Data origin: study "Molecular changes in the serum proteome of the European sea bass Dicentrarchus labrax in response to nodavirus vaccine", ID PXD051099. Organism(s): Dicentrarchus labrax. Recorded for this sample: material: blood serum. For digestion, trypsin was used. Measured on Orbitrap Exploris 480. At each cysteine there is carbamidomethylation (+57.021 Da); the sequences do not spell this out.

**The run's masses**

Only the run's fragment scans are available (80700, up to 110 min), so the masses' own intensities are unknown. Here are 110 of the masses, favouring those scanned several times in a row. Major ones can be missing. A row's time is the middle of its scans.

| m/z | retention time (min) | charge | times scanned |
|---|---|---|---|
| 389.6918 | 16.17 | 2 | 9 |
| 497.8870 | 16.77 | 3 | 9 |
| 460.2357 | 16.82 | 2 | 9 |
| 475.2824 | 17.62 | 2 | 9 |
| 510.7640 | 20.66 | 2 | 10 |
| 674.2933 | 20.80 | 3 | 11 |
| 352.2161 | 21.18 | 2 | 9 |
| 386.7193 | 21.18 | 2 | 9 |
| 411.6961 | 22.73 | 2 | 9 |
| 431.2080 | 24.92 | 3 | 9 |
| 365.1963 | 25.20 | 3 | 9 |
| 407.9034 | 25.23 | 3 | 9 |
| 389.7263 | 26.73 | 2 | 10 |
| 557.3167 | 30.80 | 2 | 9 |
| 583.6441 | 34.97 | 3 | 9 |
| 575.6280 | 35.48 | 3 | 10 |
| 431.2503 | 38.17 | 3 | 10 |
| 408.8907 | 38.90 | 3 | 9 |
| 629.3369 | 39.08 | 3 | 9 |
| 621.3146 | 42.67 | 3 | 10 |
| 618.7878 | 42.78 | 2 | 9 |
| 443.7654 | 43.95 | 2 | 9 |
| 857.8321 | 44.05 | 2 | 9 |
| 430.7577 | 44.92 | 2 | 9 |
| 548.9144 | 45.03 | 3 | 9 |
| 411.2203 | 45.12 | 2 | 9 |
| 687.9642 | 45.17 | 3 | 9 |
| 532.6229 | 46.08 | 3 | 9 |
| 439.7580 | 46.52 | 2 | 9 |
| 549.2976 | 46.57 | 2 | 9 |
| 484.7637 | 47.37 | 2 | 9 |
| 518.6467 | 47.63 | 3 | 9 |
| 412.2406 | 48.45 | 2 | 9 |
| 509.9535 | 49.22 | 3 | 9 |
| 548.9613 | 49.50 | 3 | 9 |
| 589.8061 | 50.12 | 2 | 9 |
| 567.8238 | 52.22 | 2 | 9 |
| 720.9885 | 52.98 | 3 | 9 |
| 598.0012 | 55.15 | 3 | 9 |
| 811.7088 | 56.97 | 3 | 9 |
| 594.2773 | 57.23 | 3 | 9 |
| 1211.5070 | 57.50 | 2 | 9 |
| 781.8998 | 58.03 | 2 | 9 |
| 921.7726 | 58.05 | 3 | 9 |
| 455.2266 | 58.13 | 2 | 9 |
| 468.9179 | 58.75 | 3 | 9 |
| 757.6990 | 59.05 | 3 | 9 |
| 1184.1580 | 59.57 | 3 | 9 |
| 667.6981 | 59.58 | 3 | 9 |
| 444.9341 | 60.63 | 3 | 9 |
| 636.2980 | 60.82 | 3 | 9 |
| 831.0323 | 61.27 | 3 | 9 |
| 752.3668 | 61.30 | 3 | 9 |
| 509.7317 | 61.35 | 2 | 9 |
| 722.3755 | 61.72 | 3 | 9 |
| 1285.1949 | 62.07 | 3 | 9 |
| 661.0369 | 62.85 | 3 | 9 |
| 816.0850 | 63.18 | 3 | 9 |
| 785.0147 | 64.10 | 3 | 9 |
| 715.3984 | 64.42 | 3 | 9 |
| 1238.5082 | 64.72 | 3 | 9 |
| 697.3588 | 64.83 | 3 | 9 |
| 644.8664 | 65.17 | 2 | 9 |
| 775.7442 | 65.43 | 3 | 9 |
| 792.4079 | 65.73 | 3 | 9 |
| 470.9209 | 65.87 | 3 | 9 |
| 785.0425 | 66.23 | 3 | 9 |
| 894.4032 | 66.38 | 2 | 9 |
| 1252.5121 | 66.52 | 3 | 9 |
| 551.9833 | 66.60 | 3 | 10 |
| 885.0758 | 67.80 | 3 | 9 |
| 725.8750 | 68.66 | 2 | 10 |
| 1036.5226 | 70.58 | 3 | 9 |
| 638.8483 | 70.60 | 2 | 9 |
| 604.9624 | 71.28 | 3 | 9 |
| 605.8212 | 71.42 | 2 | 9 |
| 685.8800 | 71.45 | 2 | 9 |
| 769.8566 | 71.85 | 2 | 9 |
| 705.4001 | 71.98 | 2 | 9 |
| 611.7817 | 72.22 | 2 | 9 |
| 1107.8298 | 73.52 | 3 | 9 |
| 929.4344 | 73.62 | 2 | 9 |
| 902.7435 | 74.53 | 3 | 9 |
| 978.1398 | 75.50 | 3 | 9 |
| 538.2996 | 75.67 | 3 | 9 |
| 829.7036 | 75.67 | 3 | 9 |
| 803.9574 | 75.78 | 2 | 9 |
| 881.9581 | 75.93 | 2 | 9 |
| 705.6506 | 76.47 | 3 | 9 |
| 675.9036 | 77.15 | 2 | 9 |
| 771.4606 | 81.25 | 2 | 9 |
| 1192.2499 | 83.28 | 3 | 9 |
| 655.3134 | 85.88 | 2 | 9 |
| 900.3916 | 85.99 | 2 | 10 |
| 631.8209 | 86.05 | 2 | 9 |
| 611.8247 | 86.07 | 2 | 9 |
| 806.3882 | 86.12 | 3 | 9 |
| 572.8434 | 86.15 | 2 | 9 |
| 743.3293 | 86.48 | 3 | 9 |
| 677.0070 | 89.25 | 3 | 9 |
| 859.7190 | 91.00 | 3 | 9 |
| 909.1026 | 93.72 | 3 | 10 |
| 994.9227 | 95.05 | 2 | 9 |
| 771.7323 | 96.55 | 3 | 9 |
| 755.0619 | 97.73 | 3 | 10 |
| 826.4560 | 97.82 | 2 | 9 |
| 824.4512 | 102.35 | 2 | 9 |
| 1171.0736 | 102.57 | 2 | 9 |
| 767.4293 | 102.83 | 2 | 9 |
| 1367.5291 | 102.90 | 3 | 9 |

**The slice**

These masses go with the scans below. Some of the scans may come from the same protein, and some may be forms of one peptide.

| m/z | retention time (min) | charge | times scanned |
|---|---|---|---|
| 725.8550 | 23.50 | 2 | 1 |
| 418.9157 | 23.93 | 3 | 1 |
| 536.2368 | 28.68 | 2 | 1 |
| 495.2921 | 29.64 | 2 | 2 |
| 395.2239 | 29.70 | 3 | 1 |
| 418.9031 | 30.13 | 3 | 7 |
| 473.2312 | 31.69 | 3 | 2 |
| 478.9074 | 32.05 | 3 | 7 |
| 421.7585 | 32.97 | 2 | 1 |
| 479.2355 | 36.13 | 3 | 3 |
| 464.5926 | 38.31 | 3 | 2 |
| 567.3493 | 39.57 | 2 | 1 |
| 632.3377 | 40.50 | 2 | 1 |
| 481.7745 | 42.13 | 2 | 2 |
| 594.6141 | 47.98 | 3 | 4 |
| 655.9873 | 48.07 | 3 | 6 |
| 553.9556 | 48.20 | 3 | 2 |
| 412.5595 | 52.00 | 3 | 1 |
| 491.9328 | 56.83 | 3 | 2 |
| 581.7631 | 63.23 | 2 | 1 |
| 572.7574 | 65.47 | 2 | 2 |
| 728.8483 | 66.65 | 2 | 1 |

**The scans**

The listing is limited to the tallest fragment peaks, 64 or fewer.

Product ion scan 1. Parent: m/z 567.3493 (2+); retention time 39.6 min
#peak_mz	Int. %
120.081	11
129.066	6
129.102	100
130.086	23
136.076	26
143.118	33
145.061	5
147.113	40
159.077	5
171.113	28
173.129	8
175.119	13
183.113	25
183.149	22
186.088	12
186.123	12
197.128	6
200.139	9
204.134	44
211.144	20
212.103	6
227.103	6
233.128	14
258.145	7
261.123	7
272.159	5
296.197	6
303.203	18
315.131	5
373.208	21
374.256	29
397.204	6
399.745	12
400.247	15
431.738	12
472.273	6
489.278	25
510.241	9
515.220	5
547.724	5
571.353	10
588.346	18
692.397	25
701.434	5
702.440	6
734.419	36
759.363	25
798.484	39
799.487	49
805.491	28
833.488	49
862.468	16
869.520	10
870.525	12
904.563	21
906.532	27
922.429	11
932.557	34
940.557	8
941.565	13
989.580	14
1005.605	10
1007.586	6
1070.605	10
Fragment assignments: 129.102 -> y1-18, 130.086 -> y1-17, 136.076 -> imm Y, 147.113 -> y1, 211.144 -> b2-17, 397.204 -> y3, 692.397 -> y6, 805.491 -> y7, 906.532 -> y8, 1005.605 -> y9
Leading candidate: KVTLPVVSYK (0.99)
Source protein: Coagulation factor VII (LOC127362789, A0A8P4GHE6)
Probably mixed in: VATGLGQEAAPLVDKAR, 3+, precursor 565.98. Ions: 171.113 -> b2, 175.119 -> y1, 272.159 -> b3, 489.278 -> y4, 588.346 -> y5, 701.434 -> y6, 798.484 -> y7, 869.520 -> y8, 940.557 -> y9

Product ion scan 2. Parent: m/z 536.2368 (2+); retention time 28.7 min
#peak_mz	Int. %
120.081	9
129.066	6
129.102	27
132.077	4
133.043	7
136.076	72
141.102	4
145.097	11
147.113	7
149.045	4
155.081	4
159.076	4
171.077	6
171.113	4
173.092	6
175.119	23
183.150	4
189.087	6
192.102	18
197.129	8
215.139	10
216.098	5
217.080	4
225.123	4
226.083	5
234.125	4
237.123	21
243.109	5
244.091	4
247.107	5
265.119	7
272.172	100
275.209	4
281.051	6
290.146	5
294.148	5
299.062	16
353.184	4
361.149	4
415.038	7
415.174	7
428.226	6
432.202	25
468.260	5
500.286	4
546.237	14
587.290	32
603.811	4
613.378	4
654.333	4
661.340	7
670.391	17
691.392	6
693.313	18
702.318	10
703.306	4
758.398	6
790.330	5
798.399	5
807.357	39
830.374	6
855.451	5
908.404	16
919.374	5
Fragment assignments: 120.081 -> imm F, 133.043 -> imm C(cam), 136.076 -> imm Y, 175.119 -> y1, 237.123 -> a2, 247.107 -> b2-18, 265.119 -> b2, 361.149 -> b3-18, 415.174 -> y3-17, 432.202 -> y3, 693.313 -> y5, 790.330 -> y6-17, 807.357 -> y6, 908.404 -> y7
Leading candidate: YTNFNPCR (0.99)
Source protein: Coagulation factor VII (LOC127362789, A0A8P4GHE6)

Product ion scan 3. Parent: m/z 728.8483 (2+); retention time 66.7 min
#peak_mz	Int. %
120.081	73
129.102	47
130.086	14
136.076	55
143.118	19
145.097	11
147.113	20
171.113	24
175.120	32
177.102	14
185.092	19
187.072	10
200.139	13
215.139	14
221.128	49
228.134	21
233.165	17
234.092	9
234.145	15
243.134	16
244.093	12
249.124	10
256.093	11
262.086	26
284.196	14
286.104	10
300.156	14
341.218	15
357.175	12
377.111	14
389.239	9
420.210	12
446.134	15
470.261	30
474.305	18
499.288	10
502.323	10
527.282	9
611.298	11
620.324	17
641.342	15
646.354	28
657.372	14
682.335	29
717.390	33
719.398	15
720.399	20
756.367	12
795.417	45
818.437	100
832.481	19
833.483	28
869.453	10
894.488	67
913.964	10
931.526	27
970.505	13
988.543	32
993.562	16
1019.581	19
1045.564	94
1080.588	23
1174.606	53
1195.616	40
Fragment assignments: 136.076 -> imm Y, 175.120 -> y1, 234.092 -> a2, 262.086 -> b2, 377.111 -> b3, 446.134 -> b4-18, 611.298 -> y4, 682.335 -> y5, 795.417 -> y6, 894.488 -> y7, 993.562 -> y8, 1080.588 -> y9, 1195.616 -> y10
Leading candidate: TCDSVVLACLYR (0.99)
Source protein: Coagulation factor VII (LOC127362789, A0A8P4GHE6)
Probably mixed in: LGIEGGITAGDVTVR, 2+, precursor 729.40. Ions: 171.113 -> b2, 284.196 -> b3, 470.261 -> b5, 474.305 -> y4, 527.282 -> b6, 646.354 -> y6, 717.390 -> y7, 818.437 -> y8, 931.526 -> y9, 988.543 -> y10, 1045.564 -> y11, 1174.606 -> y12

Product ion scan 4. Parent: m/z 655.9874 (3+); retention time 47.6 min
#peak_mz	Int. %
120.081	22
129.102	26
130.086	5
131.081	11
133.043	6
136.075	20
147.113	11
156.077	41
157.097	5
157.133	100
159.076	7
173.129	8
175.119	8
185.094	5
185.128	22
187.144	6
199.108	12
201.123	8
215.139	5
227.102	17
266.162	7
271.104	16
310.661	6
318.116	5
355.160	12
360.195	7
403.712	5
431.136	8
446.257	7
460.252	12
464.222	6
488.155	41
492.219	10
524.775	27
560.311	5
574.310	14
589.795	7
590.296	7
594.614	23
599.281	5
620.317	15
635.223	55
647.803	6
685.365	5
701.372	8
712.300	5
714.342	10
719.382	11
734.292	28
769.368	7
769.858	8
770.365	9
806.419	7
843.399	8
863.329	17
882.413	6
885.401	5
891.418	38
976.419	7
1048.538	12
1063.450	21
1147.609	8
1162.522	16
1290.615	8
Fragment assignments: 120.081 -> imm F, 133.043 -> imm C(cam), 156.077 -> y1, 157.133 -> a2, 173.129 -> int. SL-28, 185.128 -> b2, 199.108 -> int. PE-28, 201.123 -> int. SL, 227.102 -> int. PE, 266.162 -> int. HK, 271.104 -> y2, 318.116 -> y5(2+), 355.160 -> int. PEQ, 431.136 -> y3, 488.155 -> y4, 492.219 -> int. PEQH, 594.614 -> y15(3+), 620.317 -> int. PEQHK, 635.223 -> y5, 714.342 -> y12(2+), 719.382 -> int. PEQHKV, 734.292 -> y6, 769.368 -> y13-18(2+), 769.858 -> y13-17(2+), 770.365 -> y13-17(2+) 13C, 863.329 -> y7, 882.413 -> y15-18(2+), 891.418 -> y15(2+), 976.419 -> y8, 1063.450 -> y9, 1162.522 -> y10, 1290.615 -> y11
Leading candidate: ALPEQHKVSLEVFGCDH (0.99)
Source protein: Hemopexin (Wap65, A1YTM9)

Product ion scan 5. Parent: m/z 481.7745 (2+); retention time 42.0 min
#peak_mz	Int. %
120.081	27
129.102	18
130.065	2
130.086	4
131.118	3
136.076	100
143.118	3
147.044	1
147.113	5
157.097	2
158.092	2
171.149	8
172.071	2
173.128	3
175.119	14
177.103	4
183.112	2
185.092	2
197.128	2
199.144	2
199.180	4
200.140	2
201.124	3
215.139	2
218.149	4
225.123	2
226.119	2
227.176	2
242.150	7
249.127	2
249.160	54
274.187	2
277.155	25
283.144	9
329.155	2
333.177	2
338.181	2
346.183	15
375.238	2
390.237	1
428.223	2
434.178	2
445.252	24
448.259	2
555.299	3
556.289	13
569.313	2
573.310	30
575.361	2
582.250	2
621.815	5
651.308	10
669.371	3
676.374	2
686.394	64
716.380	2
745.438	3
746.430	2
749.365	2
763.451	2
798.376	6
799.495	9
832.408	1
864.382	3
Fragment assignments: 129.102 -> int. VG-28, 136.076 -> imm Y, 157.097 -> int. VG, 158.092 -> y1-17, 172.071 -> int. GN, 175.119 -> y1, 199.180 -> int. LL-28, 227.176 -> int. LL, 242.150 -> int. LQ, 249.160 -> a2, 277.155 -> b2, 329.155 -> y3-17, 346.183 -> y3, 390.237 -> b3, 428.223 -> y4-17, 445.252 -> y4, 556.289 -> y5-17, 573.310 -> y5, 669.371 -> y6-17, 686.394 -> y6
Leading candidate: YLLQVGNR (0.99)
Source protein: Coagulation factor VII (LOC127362789, A0A8P4GHE6)

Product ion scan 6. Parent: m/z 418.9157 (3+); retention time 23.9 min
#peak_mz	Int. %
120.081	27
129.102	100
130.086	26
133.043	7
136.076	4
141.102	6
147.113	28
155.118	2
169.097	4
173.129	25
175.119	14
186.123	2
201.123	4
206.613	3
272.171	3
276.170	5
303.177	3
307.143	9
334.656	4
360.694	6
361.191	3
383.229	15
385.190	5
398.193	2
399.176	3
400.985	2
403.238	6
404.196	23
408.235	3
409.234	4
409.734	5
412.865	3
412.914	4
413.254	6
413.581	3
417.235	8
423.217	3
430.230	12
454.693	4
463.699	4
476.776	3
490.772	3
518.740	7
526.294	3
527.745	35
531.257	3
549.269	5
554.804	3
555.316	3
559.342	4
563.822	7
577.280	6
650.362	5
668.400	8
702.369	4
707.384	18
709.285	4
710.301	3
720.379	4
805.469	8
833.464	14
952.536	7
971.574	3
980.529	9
Fragment assignments: 120.081 -> imm F, 129.102 -> y1-18, 130.086 -> y1-17, 147.113 -> y1, 360.694 -> b6(2+), 408.235 -> b7-18(2+), 412.914 -> prec-18(3+), 417.235 -> b7(2+), 490.772 -> b8(2+), 559.342 -> y9(2+), 702.369 -> b6-18, 720.379 -> b6, 805.469 -> a7, 833.464 -> b7, 952.536 -> a8, 980.529 -> b8
Leading candidate: HERPISLFKK (0.99)
Source protein: Hemopexin (Wap65, A1YTM9)

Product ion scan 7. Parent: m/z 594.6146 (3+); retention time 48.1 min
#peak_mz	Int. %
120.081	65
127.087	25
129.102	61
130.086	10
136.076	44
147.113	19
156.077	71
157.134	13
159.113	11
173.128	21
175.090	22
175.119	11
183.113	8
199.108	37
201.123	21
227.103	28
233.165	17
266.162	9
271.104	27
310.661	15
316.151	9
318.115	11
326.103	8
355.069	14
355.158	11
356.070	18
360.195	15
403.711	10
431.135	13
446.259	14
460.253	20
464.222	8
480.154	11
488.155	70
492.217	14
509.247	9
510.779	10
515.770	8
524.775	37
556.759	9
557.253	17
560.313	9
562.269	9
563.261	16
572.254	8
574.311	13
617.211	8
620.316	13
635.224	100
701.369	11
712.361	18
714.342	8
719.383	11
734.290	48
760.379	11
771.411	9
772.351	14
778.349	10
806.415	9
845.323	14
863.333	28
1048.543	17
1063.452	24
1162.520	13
Against scan 4, the neutral mass is about 184.12 Da lighter. The peaks in common include that scan's y4, y5, y5(2+), y6, y7, y9, y10 and y12(2+).
Fragment assignments: 120.081 -> imm F, 156.077 -> y1, 173.128 -> int. SL-28, 183.113 -> int. SL-18, 199.108 -> a2, 201.123 -> int. SL, 227.103 -> b2, 266.162 -> int. HK, 271.104 -> y2, 310.661 -> b5(2+), 318.115 -> y5(2+), 355.158 -> b3, 360.195 -> b6(2+), 403.711 -> b7(2+), 431.135 -> y3, 460.253 -> b8(2+), 464.222 -> a4, 480.154 -> int. FGCD, 488.155 -> y4, 492.217 -> b4, 515.770 -> b9-18(2+), 524.775 -> b9(2+), 574.311 -> b10(2+), 617.211 -> y5-18, 620.316 -> b5, 635.224 -> y5, 701.369 -> b6-18, 714.342 -> y12(2+), 719.383 -> b6, 734.290 -> y6, 806.415 -> b7, 845.323 -> y7-18, 863.333 -> y7, 1048.543 -> b9, 1063.452 -> y9, 1162.520 -> y10
Leading candidate: PEQHKVSLEVFGCDH (0.99)
Source protein: Hemopexin (Wap65, A1YTM9)

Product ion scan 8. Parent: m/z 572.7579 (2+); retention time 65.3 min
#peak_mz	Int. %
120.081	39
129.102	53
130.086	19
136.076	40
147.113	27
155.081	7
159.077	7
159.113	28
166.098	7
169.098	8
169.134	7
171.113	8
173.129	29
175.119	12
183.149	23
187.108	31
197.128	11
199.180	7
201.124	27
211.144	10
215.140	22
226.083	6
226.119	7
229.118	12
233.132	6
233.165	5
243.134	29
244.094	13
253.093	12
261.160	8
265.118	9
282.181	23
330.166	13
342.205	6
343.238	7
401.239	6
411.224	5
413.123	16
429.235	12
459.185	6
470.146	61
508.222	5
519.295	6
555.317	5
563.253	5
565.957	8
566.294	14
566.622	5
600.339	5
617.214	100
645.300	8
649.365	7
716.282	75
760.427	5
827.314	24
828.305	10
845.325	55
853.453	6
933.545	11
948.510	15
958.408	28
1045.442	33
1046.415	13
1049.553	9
Fragment assignments: 120.081 -> imm F, 159.113 -> a2, 169.098 -> b2-18, 173.129 -> int. SL-28, 187.108 -> b2, 201.124 -> int. SL, 215.140 -> int. LE-28, 229.118 -> int. EV, 243.134 -> int. LE, 253.093 -> y2, 282.181 -> b3-18, 330.166 -> int. SLE, 342.205 -> int. LEV, 401.239 -> a4, 411.224 -> b4-18, 413.123 -> y3, 429.235 -> b4, 470.146 -> y4, 617.214 -> y5, 716.282 -> y6, 827.314 -> y7-18, 845.325 -> y7, 958.408 -> y8, 1045.442 -> y9
Leading candidate: VSLEVFGCD[-18.0106]H (0.90)
Source protein: Hemopexin (Wap65, A1YTM9)

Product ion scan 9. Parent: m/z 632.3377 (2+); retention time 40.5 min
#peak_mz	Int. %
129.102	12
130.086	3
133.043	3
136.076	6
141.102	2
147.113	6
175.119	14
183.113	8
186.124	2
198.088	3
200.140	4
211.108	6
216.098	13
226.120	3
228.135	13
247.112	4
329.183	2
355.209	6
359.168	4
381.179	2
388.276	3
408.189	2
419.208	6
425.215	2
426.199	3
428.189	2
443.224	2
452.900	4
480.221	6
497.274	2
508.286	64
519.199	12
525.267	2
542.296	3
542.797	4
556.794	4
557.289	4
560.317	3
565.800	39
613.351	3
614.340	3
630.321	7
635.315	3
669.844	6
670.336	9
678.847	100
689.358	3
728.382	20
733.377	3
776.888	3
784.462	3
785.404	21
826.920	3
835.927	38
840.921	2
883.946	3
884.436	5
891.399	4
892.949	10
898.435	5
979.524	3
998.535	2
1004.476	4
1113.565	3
Fragment assignments: 129.102 -> y1-18, 130.086 -> y1-17, 147.113 -> y1, 480.221 -> b4, 613.351 -> y5-17, 784.462 -> y7, 891.399 -> b8, 1004.476 -> b9
Leading candidate: [-17.0265]-QRPDPGEQLIK (0.90)
Source protein: Coagulation factor VII (LOC127362789, A0A8P4GHE6)

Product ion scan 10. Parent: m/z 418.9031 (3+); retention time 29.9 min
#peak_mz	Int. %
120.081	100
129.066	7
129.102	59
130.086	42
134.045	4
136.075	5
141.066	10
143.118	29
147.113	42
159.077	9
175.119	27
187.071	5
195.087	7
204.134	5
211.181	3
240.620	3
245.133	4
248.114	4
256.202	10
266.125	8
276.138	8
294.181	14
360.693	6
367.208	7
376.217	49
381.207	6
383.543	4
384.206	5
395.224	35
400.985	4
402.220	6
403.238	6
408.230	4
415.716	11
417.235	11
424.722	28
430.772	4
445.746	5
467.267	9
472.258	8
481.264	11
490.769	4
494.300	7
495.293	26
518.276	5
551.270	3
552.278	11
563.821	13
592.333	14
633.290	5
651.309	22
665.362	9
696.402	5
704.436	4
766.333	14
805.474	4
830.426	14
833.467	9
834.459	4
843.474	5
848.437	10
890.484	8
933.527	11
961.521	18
Fragment assignments: 120.081 -> imm F, 129.066 -> b2, 129.102 -> y1-18, 130.086 -> y1-17, 147.113 -> y1, 195.087 -> int. GH, 204.134 -> y3(2+), 248.114 -> b3-18, 266.125 -> b3, 276.138 -> b5(2+), 294.181 -> y2, 376.217 -> y9(3+), 381.207 -> b7(2+), 395.224 -> y10(3+), 415.716 -> b8-18(2+), 424.722 -> b8(2+), 430.772 -> y7(2+), 472.258 -> b9-18(2+), 481.264 -> b9(2+), 494.300 -> y4, 495.293 -> y8(2+), 551.270 -> b5, 563.821 -> y9(2+), 592.333 -> y10(2+), 704.436 -> y6, 830.426 -> b8-18, 848.437 -> b8, 933.527 -> a9, 961.521 -> b9
Leading candidate: AGHERPISLFK (0.99)
Source protein: Hemopexin (Wap65, A1YTM9)

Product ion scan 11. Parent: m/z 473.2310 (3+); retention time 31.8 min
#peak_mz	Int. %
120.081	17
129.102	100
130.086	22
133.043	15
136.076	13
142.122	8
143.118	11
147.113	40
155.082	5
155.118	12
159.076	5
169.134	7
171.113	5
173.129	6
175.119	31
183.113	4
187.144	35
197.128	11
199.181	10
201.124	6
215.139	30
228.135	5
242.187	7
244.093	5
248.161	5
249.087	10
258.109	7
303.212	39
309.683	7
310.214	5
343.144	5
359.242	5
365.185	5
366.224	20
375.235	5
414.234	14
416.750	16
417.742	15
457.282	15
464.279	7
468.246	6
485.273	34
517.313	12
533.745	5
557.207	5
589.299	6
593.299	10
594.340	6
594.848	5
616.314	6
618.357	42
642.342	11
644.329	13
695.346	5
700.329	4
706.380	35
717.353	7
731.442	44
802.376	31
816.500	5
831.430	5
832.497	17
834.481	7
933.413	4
Fragment assignments: 129.102 -> y1-18, 130.086 -> y1-17, 133.043 -> imm C(cam), 147.113 -> y1, 414.234 -> b4, 468.246 -> b5-17, 485.273 -> b5, 616.314 -> b6, 642.342 -> y6, 802.376 -> y7, 933.413 -> y8
Leading candidate: KVDAAMCN[-17.0265]IEGVK (0.35)
Source protein: Hemopexin (Wap65, A1YTM9), if the peptide is right

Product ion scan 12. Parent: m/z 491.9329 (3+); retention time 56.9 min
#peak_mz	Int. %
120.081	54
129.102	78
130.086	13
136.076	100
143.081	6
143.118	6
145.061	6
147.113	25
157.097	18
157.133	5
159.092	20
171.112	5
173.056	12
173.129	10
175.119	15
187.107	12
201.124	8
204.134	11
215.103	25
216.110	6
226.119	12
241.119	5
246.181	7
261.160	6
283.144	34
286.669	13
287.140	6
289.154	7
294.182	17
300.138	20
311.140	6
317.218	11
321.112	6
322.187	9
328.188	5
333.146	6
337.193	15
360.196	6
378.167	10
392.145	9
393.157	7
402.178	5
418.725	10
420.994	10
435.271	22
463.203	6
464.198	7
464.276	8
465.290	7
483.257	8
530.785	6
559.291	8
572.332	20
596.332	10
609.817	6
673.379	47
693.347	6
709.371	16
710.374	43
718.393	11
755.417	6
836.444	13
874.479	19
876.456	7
Fragment assignments: 129.102 -> a2, 130.086 -> y1-17, 136.076 -> imm Y, 147.113 -> y1, 157.097 -> b2, 159.092 -> imm W, 187.107 -> y2-17, 204.134 -> y2, 317.218 -> y3, 402.178 -> int. THY, 530.785 -> y9(2+), 559.291 -> y10(2+), 609.817 -> y11(2+), 718.393 -> y6, 874.479 -> y8
Leading candidate: GVVTGWGVTHYLGK (0.99)
Source protein: Coagulation factor VII (LOC127362789, A0A8P4GHE6)

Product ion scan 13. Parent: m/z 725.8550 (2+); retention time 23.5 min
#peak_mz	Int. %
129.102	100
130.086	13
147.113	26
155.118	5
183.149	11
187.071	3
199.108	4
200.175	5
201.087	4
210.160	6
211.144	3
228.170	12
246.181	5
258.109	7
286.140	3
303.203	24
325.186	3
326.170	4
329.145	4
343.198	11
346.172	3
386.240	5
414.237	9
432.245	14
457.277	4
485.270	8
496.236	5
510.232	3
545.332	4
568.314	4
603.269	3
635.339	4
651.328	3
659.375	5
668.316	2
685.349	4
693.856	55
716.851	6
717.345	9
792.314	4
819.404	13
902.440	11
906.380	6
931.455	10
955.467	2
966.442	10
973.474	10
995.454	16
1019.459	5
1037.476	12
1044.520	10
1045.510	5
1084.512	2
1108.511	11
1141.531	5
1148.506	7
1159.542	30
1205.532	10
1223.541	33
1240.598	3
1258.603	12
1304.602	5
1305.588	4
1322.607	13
Fragment assignments: 129.102 -> y1-18, 130.086 -> y1-17, 147.113 -> y1, 187.071 -> int. DA, 200.175 -> a2, 210.160 -> b2-18, 211.144 -> b2-17, 228.170 -> b2, 246.181 -> y2, 286.140 -> int. VDA, 303.203 -> y3, 325.186 -> b3-18, 326.170 -> b3-17, 343.198 -> b3, 386.240 -> a4, 414.237 -> b4, 432.245 -> y4, 457.277 -> a5, 485.270 -> b5, 510.232 -> b9(2+), 545.332 -> y5, 603.269 -> b11(2+), 659.375 -> y6, 693.856 -> prec-64(2+), 716.851 -> prec-18(2+), 717.345 -> prec-17(2+), 819.404 -> y7, 902.440 -> y8-64, 906.380 -> b8, 955.467 -> b9-64, 966.442 -> y8, 973.474 -> y9-64, 1019.459 -> b9, 1037.476 -> y9, 1044.520 -> y10-64, 1084.512 -> b10-64, 1108.511 -> y10, 1141.531 -> b11-64, 1148.506 -> b10, 1159.542 -> y11-64, 1205.532 -> b11, 1223.541 -> y11, 1240.598 -> b12-64, 1258.603 -> y12-64, 1304.602 -> b12, 1305.588 -> y12-17, 1322.607 -> y12
Leading candidate: KVDAAM[+15.9949]CNIEGVK (0.99)
Source protein: Hemopexin (Wap65, A1YTM9)
Probably mixed in: AEGAQPTEATAM[+15.9949]MK, 2+, precursor 726.33. Ions: 201.087 -> b2, 258.109 -> b3, 329.145 -> b4, 668.316 -> y6, 995.454 -> y9

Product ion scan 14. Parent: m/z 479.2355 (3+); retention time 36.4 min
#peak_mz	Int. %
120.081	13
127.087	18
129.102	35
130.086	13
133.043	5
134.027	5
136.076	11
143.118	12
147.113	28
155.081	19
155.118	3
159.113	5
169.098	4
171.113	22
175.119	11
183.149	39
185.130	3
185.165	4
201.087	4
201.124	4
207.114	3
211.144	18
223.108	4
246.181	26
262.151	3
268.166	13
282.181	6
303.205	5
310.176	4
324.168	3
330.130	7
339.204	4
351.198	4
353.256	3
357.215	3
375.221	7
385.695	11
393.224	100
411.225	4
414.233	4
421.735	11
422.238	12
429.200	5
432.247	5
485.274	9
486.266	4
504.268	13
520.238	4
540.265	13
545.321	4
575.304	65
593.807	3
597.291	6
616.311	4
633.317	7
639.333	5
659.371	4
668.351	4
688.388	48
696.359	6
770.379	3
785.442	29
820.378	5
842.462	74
Against scan 13, this peptide measures about 15.01 Da lighter. Shared peaks include scan 13's b4, b5, y1, y2, y3, y4 and y5.
Fragment assignments: 129.102 -> y1-18, 130.086 -> y1-17, 133.043 -> imm C(cam), 147.113 -> y1, 211.144 -> b2-17, 246.181 -> y2, 303.205 -> y3, 414.233 -> b4, 432.247 -> y4, 485.274 -> b5, 545.321 -> y5, 616.311 -> b6, 820.378 -> y7
Leading candidate: KVDAAMCN[+0.9840]IEGVK (0.90)
Source protein: Hemopexin (Wap65, A1YTM9)

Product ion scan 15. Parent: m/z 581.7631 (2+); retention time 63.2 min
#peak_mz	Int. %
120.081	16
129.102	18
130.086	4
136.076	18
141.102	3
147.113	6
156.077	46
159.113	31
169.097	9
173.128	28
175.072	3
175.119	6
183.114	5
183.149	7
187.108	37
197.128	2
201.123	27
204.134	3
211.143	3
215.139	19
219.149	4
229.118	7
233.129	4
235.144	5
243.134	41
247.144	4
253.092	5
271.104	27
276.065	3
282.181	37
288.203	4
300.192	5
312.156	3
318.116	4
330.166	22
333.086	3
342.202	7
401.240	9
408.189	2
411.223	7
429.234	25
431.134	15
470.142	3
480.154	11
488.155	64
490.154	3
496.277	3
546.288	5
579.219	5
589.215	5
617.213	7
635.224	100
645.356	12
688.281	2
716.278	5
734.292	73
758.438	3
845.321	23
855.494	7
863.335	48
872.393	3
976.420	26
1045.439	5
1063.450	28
Against scan 8, this peptide measures about 18.01 Da heavier. Recurring here: scan 8's b2 and b4. Shifted by that mass: scan 8's y2 to 271.104, y3 to 431.134, y4 to 488.155, y5 to 635.224, y6 to 734.292.
Fragment assignments: 120.081 -> imm F, 156.077 -> y1, 159.113 -> a2, 169.097 -> b2-18, 173.128 -> int. SL-28, 183.114 -> int. SL-18, 187.108 -> b2, 201.123 -> int. SL, 215.139 -> int. LE-28, 219.149 -> int. VF-28, 229.118 -> int. EV, 243.134 -> int. LE, 247.144 -> int. VF, 253.092 -> y2-18, 271.104 -> y2, 276.065 -> int. CD, 282.181 -> b3-18, 300.192 -> b3, 312.156 -> int. SLE-18, 318.116 -> y5(2+), 330.166 -> int. SLE, 333.086 -> int. GCD, 342.202 -> int. LEV, 401.240 -> a4, 411.223 -> b4-18, 429.234 -> b4, 431.134 -> y3, 470.142 -> y4-18, 480.154 -> int. FGCD, 488.155 -> y4, 617.213 -> y5-18, 635.224 -> y5, 716.278 -> y6-18, 734.292 -> y6, 845.321 -> y7-18, 863.335 -> y7, 976.420 -> y8, 1045.439 -> y9-18, 1063.450 -> y9
Leading candidate: VSLEVFGCDH (0.99)
Source protein: Hemopexin (Wap65, A1YTM9)

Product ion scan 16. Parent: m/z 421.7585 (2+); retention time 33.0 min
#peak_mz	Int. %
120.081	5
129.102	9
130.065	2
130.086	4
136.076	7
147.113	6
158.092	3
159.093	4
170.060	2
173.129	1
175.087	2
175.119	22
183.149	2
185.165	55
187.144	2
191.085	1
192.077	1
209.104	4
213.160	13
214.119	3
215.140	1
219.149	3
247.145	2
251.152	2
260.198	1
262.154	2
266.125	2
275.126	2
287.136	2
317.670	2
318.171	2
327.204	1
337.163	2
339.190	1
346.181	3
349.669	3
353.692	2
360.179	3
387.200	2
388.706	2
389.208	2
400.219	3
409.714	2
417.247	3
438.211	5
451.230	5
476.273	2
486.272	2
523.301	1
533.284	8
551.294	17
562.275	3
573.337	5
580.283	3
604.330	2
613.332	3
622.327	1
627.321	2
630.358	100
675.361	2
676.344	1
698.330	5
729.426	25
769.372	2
Fragment assignments: 158.092 -> y1-17, 175.119 -> y1, 185.165 -> a2, 213.160 -> b2, 214.119 -> int. VGG, 287.136 -> y2-17, 327.204 -> b4, 400.219 -> y3-17, 417.247 -> y3, 573.337 -> y5, 613.332 -> y6-17, 630.358 -> y6, 729.426 -> y7
Leading candidate: IVGGVLER (0.99)
Source protein: Coagulation factor VII (LOC127362789, A0A8P4GHE6)

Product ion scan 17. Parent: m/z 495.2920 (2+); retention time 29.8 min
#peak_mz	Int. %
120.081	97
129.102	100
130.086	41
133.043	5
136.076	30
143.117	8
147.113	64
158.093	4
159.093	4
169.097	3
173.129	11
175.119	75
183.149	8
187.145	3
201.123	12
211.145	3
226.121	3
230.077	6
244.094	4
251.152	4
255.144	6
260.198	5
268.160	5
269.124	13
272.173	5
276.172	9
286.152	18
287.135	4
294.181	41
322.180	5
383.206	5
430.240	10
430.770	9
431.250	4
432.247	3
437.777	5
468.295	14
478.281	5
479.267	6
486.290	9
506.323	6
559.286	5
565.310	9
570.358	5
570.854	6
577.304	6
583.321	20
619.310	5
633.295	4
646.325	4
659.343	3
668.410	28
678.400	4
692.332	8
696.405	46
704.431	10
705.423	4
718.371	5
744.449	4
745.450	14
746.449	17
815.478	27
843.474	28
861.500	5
Compared with scan 10, the neutral mass is about 265.12 Da lighter. Shared peaks include that scan's y1, y2, y6 and y7(2+). Moved by the same mass: scan 10's b5 to 286.152 (b2 here), b8 to 583.321 (b5 here), b9 to 696.405 (b6 here).
Fragment assignments: 120.081 -> imm F, 129.102 -> y1-18, 130.086 -> y1-17, 147.113 -> y1, 173.129 -> int. IS-28, 183.149 -> int. PI-28, 201.123 -> int. IS, 211.145 -> int. PI, 269.124 -> b2-17, 276.172 -> y2-18, 286.152 -> b2, 294.181 -> y2, 383.206 -> b3, 430.770 -> y7(2+), 478.281 -> b4-18, 486.290 -> prec-18(2+), 565.310 -> b5-18, 583.321 -> b5, 668.410 -> a6, 678.400 -> b6-18, 696.405 -> b6, 704.431 -> y6, 815.478 -> a7, 843.474 -> b7
Leading candidate: ERPISLFK (0.99)
Source protein: Hemopexin (Wap65, A1YTM9)

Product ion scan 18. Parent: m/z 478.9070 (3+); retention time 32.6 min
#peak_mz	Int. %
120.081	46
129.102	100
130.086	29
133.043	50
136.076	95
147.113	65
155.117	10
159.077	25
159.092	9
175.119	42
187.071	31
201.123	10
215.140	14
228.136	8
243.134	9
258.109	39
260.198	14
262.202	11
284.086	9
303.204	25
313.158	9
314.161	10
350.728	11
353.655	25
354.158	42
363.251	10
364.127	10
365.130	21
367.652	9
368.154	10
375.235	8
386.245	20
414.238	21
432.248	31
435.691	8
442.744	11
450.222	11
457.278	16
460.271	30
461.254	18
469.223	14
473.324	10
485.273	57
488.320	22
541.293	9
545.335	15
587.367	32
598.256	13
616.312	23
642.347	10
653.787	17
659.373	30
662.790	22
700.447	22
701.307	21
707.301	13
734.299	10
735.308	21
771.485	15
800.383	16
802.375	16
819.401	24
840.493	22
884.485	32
Against scan 14, the neutral mass is about 0.99 Da lighter. The peaks in common include scan 14's b4, b5, b6, y1, y3 and y4. Moved by the same mass: that scan's y7 to 819.401.
Fragment assignments: 129.102 -> y1-18, 130.086 -> y1-17, 133.043 -> imm C(cam), 147.113 -> y1, 258.109 -> int. DAA, 303.204 -> y3, 414.238 -> b4, 432.248 -> y4, 457.278 -> a5, 485.273 -> b5, 545.335 -> y5, 616.312 -> b6, 642.347 -> y6-17, 659.373 -> y6, 802.375 -> y7-17, 819.401 -> y7
Leading candidate: KVDAAMCNIEGVK (0.99)
Source protein: Hemopexin (Wap65, A1YTM9)

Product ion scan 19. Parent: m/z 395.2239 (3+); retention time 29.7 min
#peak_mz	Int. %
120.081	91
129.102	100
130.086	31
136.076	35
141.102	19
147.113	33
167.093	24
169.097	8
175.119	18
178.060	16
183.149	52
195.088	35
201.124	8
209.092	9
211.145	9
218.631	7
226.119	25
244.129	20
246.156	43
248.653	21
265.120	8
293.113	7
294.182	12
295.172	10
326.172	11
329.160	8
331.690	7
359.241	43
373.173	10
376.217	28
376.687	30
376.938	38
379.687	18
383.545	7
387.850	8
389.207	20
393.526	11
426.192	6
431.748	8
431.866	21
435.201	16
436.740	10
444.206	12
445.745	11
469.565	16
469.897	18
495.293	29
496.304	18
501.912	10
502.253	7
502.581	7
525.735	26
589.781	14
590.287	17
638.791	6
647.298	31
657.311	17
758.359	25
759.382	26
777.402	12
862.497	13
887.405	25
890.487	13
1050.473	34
Compared with scan 10, the neutral mass is about 71.04 Da lighter. Recurring here: scan 10's y1, y2, y8(2+) and y9(3+). Shifted by that mass, divided by the ion's charge: that scan's b3 to 195.088 (b2 here), b8 to 777.402 (b7 here), b8(2+) to 389.207 (b7(2+) here), b9 to 890.487 (b8 here), b9(2+) to 445.745 (b8(2+) here).
Fragment assignments: 120.081 -> imm F, 129.102 -> y1-18, 130.086 -> y1-17, 147.113 -> y1, 167.093 -> a2, 195.088 -> b2, 294.182 -> y2, 376.217 -> y9(3+), 389.207 -> b7(2+), 436.740 -> b8-18(2+), 445.745 -> b8(2+), 495.293 -> y8(2+), 777.402 -> b7, 890.487 -> b8
Leading candidate: GHERPISLFK (0.60)
Source protein: Hemopexin (Wap65, A1YTM9), if the peptide is right

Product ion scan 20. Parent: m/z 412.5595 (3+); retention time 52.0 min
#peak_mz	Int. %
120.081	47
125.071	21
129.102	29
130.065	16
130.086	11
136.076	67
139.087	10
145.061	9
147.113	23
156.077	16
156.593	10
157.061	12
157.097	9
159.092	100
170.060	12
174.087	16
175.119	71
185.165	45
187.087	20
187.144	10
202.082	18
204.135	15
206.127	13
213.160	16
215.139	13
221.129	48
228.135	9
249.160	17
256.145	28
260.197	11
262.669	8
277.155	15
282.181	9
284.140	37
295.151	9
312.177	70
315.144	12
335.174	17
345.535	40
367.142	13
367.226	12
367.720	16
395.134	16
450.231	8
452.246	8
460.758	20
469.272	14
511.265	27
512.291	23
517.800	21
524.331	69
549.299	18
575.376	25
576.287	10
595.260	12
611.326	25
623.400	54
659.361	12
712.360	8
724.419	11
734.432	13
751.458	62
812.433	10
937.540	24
Fragment assignments: 145.061 -> int. GS, 156.593 -> y2(2+), 159.092 -> imm W, 174.087 -> a3, 175.119 -> y1, 185.165 -> int. VL-28, 202.082 -> b3, 206.127 -> y3(2+), 213.160 -> int. VL, 228.135 -> int. QV, 256.145 -> int. PW-28, 262.669 -> y4(2+), 284.140 -> int. PW, 295.151 -> y2-17, 312.177 -> y2, 315.144 -> int. WQ, 345.535 -> y8(3+), 367.720 -> y6-17(2+), 460.758 -> y7-17(2+), 469.272 -> y7(2+), 511.265 -> int. PWQV, 517.800 -> y8(2+), 524.331 -> y4, 595.260 -> b6-18, 623.400 -> y5, 734.432 -> y6-17, 751.458 -> y6, 937.540 -> y7
Leading candidate: GGSPWQVLVHR (0.99)
Source protein: Coagulation factor VII (LOC127362789, A0A8P4GHE6)

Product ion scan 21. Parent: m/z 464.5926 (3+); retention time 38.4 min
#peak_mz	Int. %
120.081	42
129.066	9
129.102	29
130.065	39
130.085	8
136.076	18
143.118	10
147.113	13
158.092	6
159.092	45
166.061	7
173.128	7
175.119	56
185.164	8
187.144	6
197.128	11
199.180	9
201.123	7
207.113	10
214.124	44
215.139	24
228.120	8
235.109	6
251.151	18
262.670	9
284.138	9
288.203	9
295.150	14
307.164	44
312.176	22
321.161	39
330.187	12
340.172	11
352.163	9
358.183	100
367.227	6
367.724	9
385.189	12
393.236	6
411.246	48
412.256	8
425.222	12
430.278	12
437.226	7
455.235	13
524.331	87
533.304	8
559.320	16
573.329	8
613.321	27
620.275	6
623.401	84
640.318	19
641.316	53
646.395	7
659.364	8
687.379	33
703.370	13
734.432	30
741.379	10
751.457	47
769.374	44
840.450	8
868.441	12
Compared with scan 20, the neutral mass is about 156.10 Da heavier. Shared peaks include scan 20's y1, y2, y4, y4(2+), y5 and y6. Moved by the same mass: that scan's b3 to 358.183 (b4 here).
Fragment assignments: 158.092 -> y1-17, 159.092 -> imm W, 175.119 -> y1, 228.120 -> b5(2+), 262.670 -> y4(2+), 284.138 -> int. PW, 295.150 -> y2-17, 312.176 -> y2, 321.161 -> b6(2+), 330.187 -> a4, 340.172 -> b4-18, 358.183 -> b4, 367.724 -> y6-17(2+), 385.189 -> b7(2+), 393.236 -> y3-18, 411.246 -> y3, 437.226 -> b5-18, 455.235 -> b5, 524.331 -> y4, 613.321 -> a6, 623.401 -> y5, 641.316 -> b6, 734.432 -> y6-17, 741.379 -> a7, 751.457 -> y6, 769.374 -> b7, 840.450 -> a8, 868.441 -> b8
Leading candidate: RGGSPWQVLVHR (0.99)
Source protein: Coagulation factor VII (LOC127362789, A0A8P4GHE6)

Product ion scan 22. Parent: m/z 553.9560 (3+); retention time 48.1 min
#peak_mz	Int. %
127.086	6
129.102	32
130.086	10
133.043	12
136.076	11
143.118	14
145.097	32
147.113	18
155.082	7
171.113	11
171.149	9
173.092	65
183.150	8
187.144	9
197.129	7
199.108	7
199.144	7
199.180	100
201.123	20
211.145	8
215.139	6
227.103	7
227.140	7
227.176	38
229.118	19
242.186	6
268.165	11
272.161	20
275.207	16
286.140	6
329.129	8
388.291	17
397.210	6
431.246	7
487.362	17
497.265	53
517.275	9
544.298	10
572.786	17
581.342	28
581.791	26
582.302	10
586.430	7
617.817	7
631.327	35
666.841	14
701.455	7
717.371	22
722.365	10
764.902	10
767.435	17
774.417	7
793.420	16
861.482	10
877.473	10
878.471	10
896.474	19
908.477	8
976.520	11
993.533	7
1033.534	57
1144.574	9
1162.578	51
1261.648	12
Fragment assignments: 127.086 -> a2, 129.102 -> y1-18, 130.086 -> y1-17, 133.043 -> imm C(cam), 147.113 -> y1, 155.082 -> b2, 397.210 -> y7(2+), 581.342 -> y5, 617.817 -> y11(2+), 793.420 -> y7
Leading candidate: GPTAVPACLPDPHLSK (0.90)
Source protein: Coagulation factor VII (LOC127362789, A0A8P4GHE6)
Probably mixed in: ILTAVEGDCDVVLKK, 3+, precursor 553.97. Ions: 227.176 -> b2, 275.207 -> y2, 388.291 -> y3, 487.362 -> y4, 586.430 -> y5, 701.455 -> y6, 861.482 -> y7, 976.520 -> y8, 1033.534 -> y9, 1162.578 -> y10, 1261.648 -> y11

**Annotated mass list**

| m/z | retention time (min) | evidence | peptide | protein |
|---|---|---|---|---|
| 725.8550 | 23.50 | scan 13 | KVDAAM[+15.9949]CNIEGVK | Wap65 |
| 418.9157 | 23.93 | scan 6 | HERPISLFKK | Wap65 |
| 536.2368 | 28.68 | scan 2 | YTNFNPCR | Coagulation factor VII (A0A8P4GHE6) |
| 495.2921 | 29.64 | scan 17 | ERPISLFK | Wap65 |
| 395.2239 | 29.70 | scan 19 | GHERPISLFK (uncertain) | Wap65, if the peptide is right |
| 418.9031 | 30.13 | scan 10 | AGHERPISLFK | Wap65 |
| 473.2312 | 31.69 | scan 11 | KVDAAMCN[-17.0265]IEGVK (only a guess) | Wap65, if the peptide is right |
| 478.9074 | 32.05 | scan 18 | KVDAAMCNIEGVK | Wap65 |
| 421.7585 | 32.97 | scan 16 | IVGGVLER | Coagulation factor VII (A0A8P4GHE6) |
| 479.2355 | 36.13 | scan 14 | KVDAAMCN[+0.9840]IEGVK | Wap65 |
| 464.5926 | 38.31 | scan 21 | RGGSPWQVLVHR | Coagulation factor VII (A0A8P4GHE6) |
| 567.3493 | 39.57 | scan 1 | KVTLPVVSYK | Coagulation factor VII (A0A8P4GHE6) |
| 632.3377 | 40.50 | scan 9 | [-17.0265]-QRPDPGEQLIK | Coagulation factor VII (A0A8P4GHE6) |
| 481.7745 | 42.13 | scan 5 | YLLQVGNR | Coagulation factor VII (A0A8P4GHE6) |
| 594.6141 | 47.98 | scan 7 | PEQHKVSLEVFGCDH | Wap65 |
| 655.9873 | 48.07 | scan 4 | ALPEQHKVSLEVFGCDH | Wap65 |
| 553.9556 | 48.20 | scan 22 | GPTAVPACLPDPHLSK | Coagulation factor VII (A0A8P4GHE6) |
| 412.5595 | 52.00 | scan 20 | GGSPWQVLVHR | Coagulation factor VII (A0A8P4GHE6) |
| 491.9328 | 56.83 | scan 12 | GVVTGWGVTHYLGK | Coagulation factor VII (A0A8P4GHE6) |
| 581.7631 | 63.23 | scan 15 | VSLEVFGCDH | Wap65 |
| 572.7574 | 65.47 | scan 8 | VSLEVFGCD[-18.0106]H | Wap65 |
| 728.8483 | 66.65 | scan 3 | TCDSVVLACLYR | Coagulation factor VII (A0A8P4GHE6) |

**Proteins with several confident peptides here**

- Scans 1, 2, 3, 5, 9, 12, 16, 20, 21 and 22: 10 peptides of Coagulation factor VII (LOC127362789, A0A8P4GHE6). These scans cover residues 89-96, 125-136, 257-276, 315-325, 356-393 and 400-409 of its 498 residues.
- Scans 4, 6, 7, 8, 10, 13, 14, 15, 17 and 18: 7 peptides of Hemopexin (Wap65, A1YTM9). These scans cover residues 367-390 and 411-427 of its 427 residues. Scans 11 and 19 may belong here too.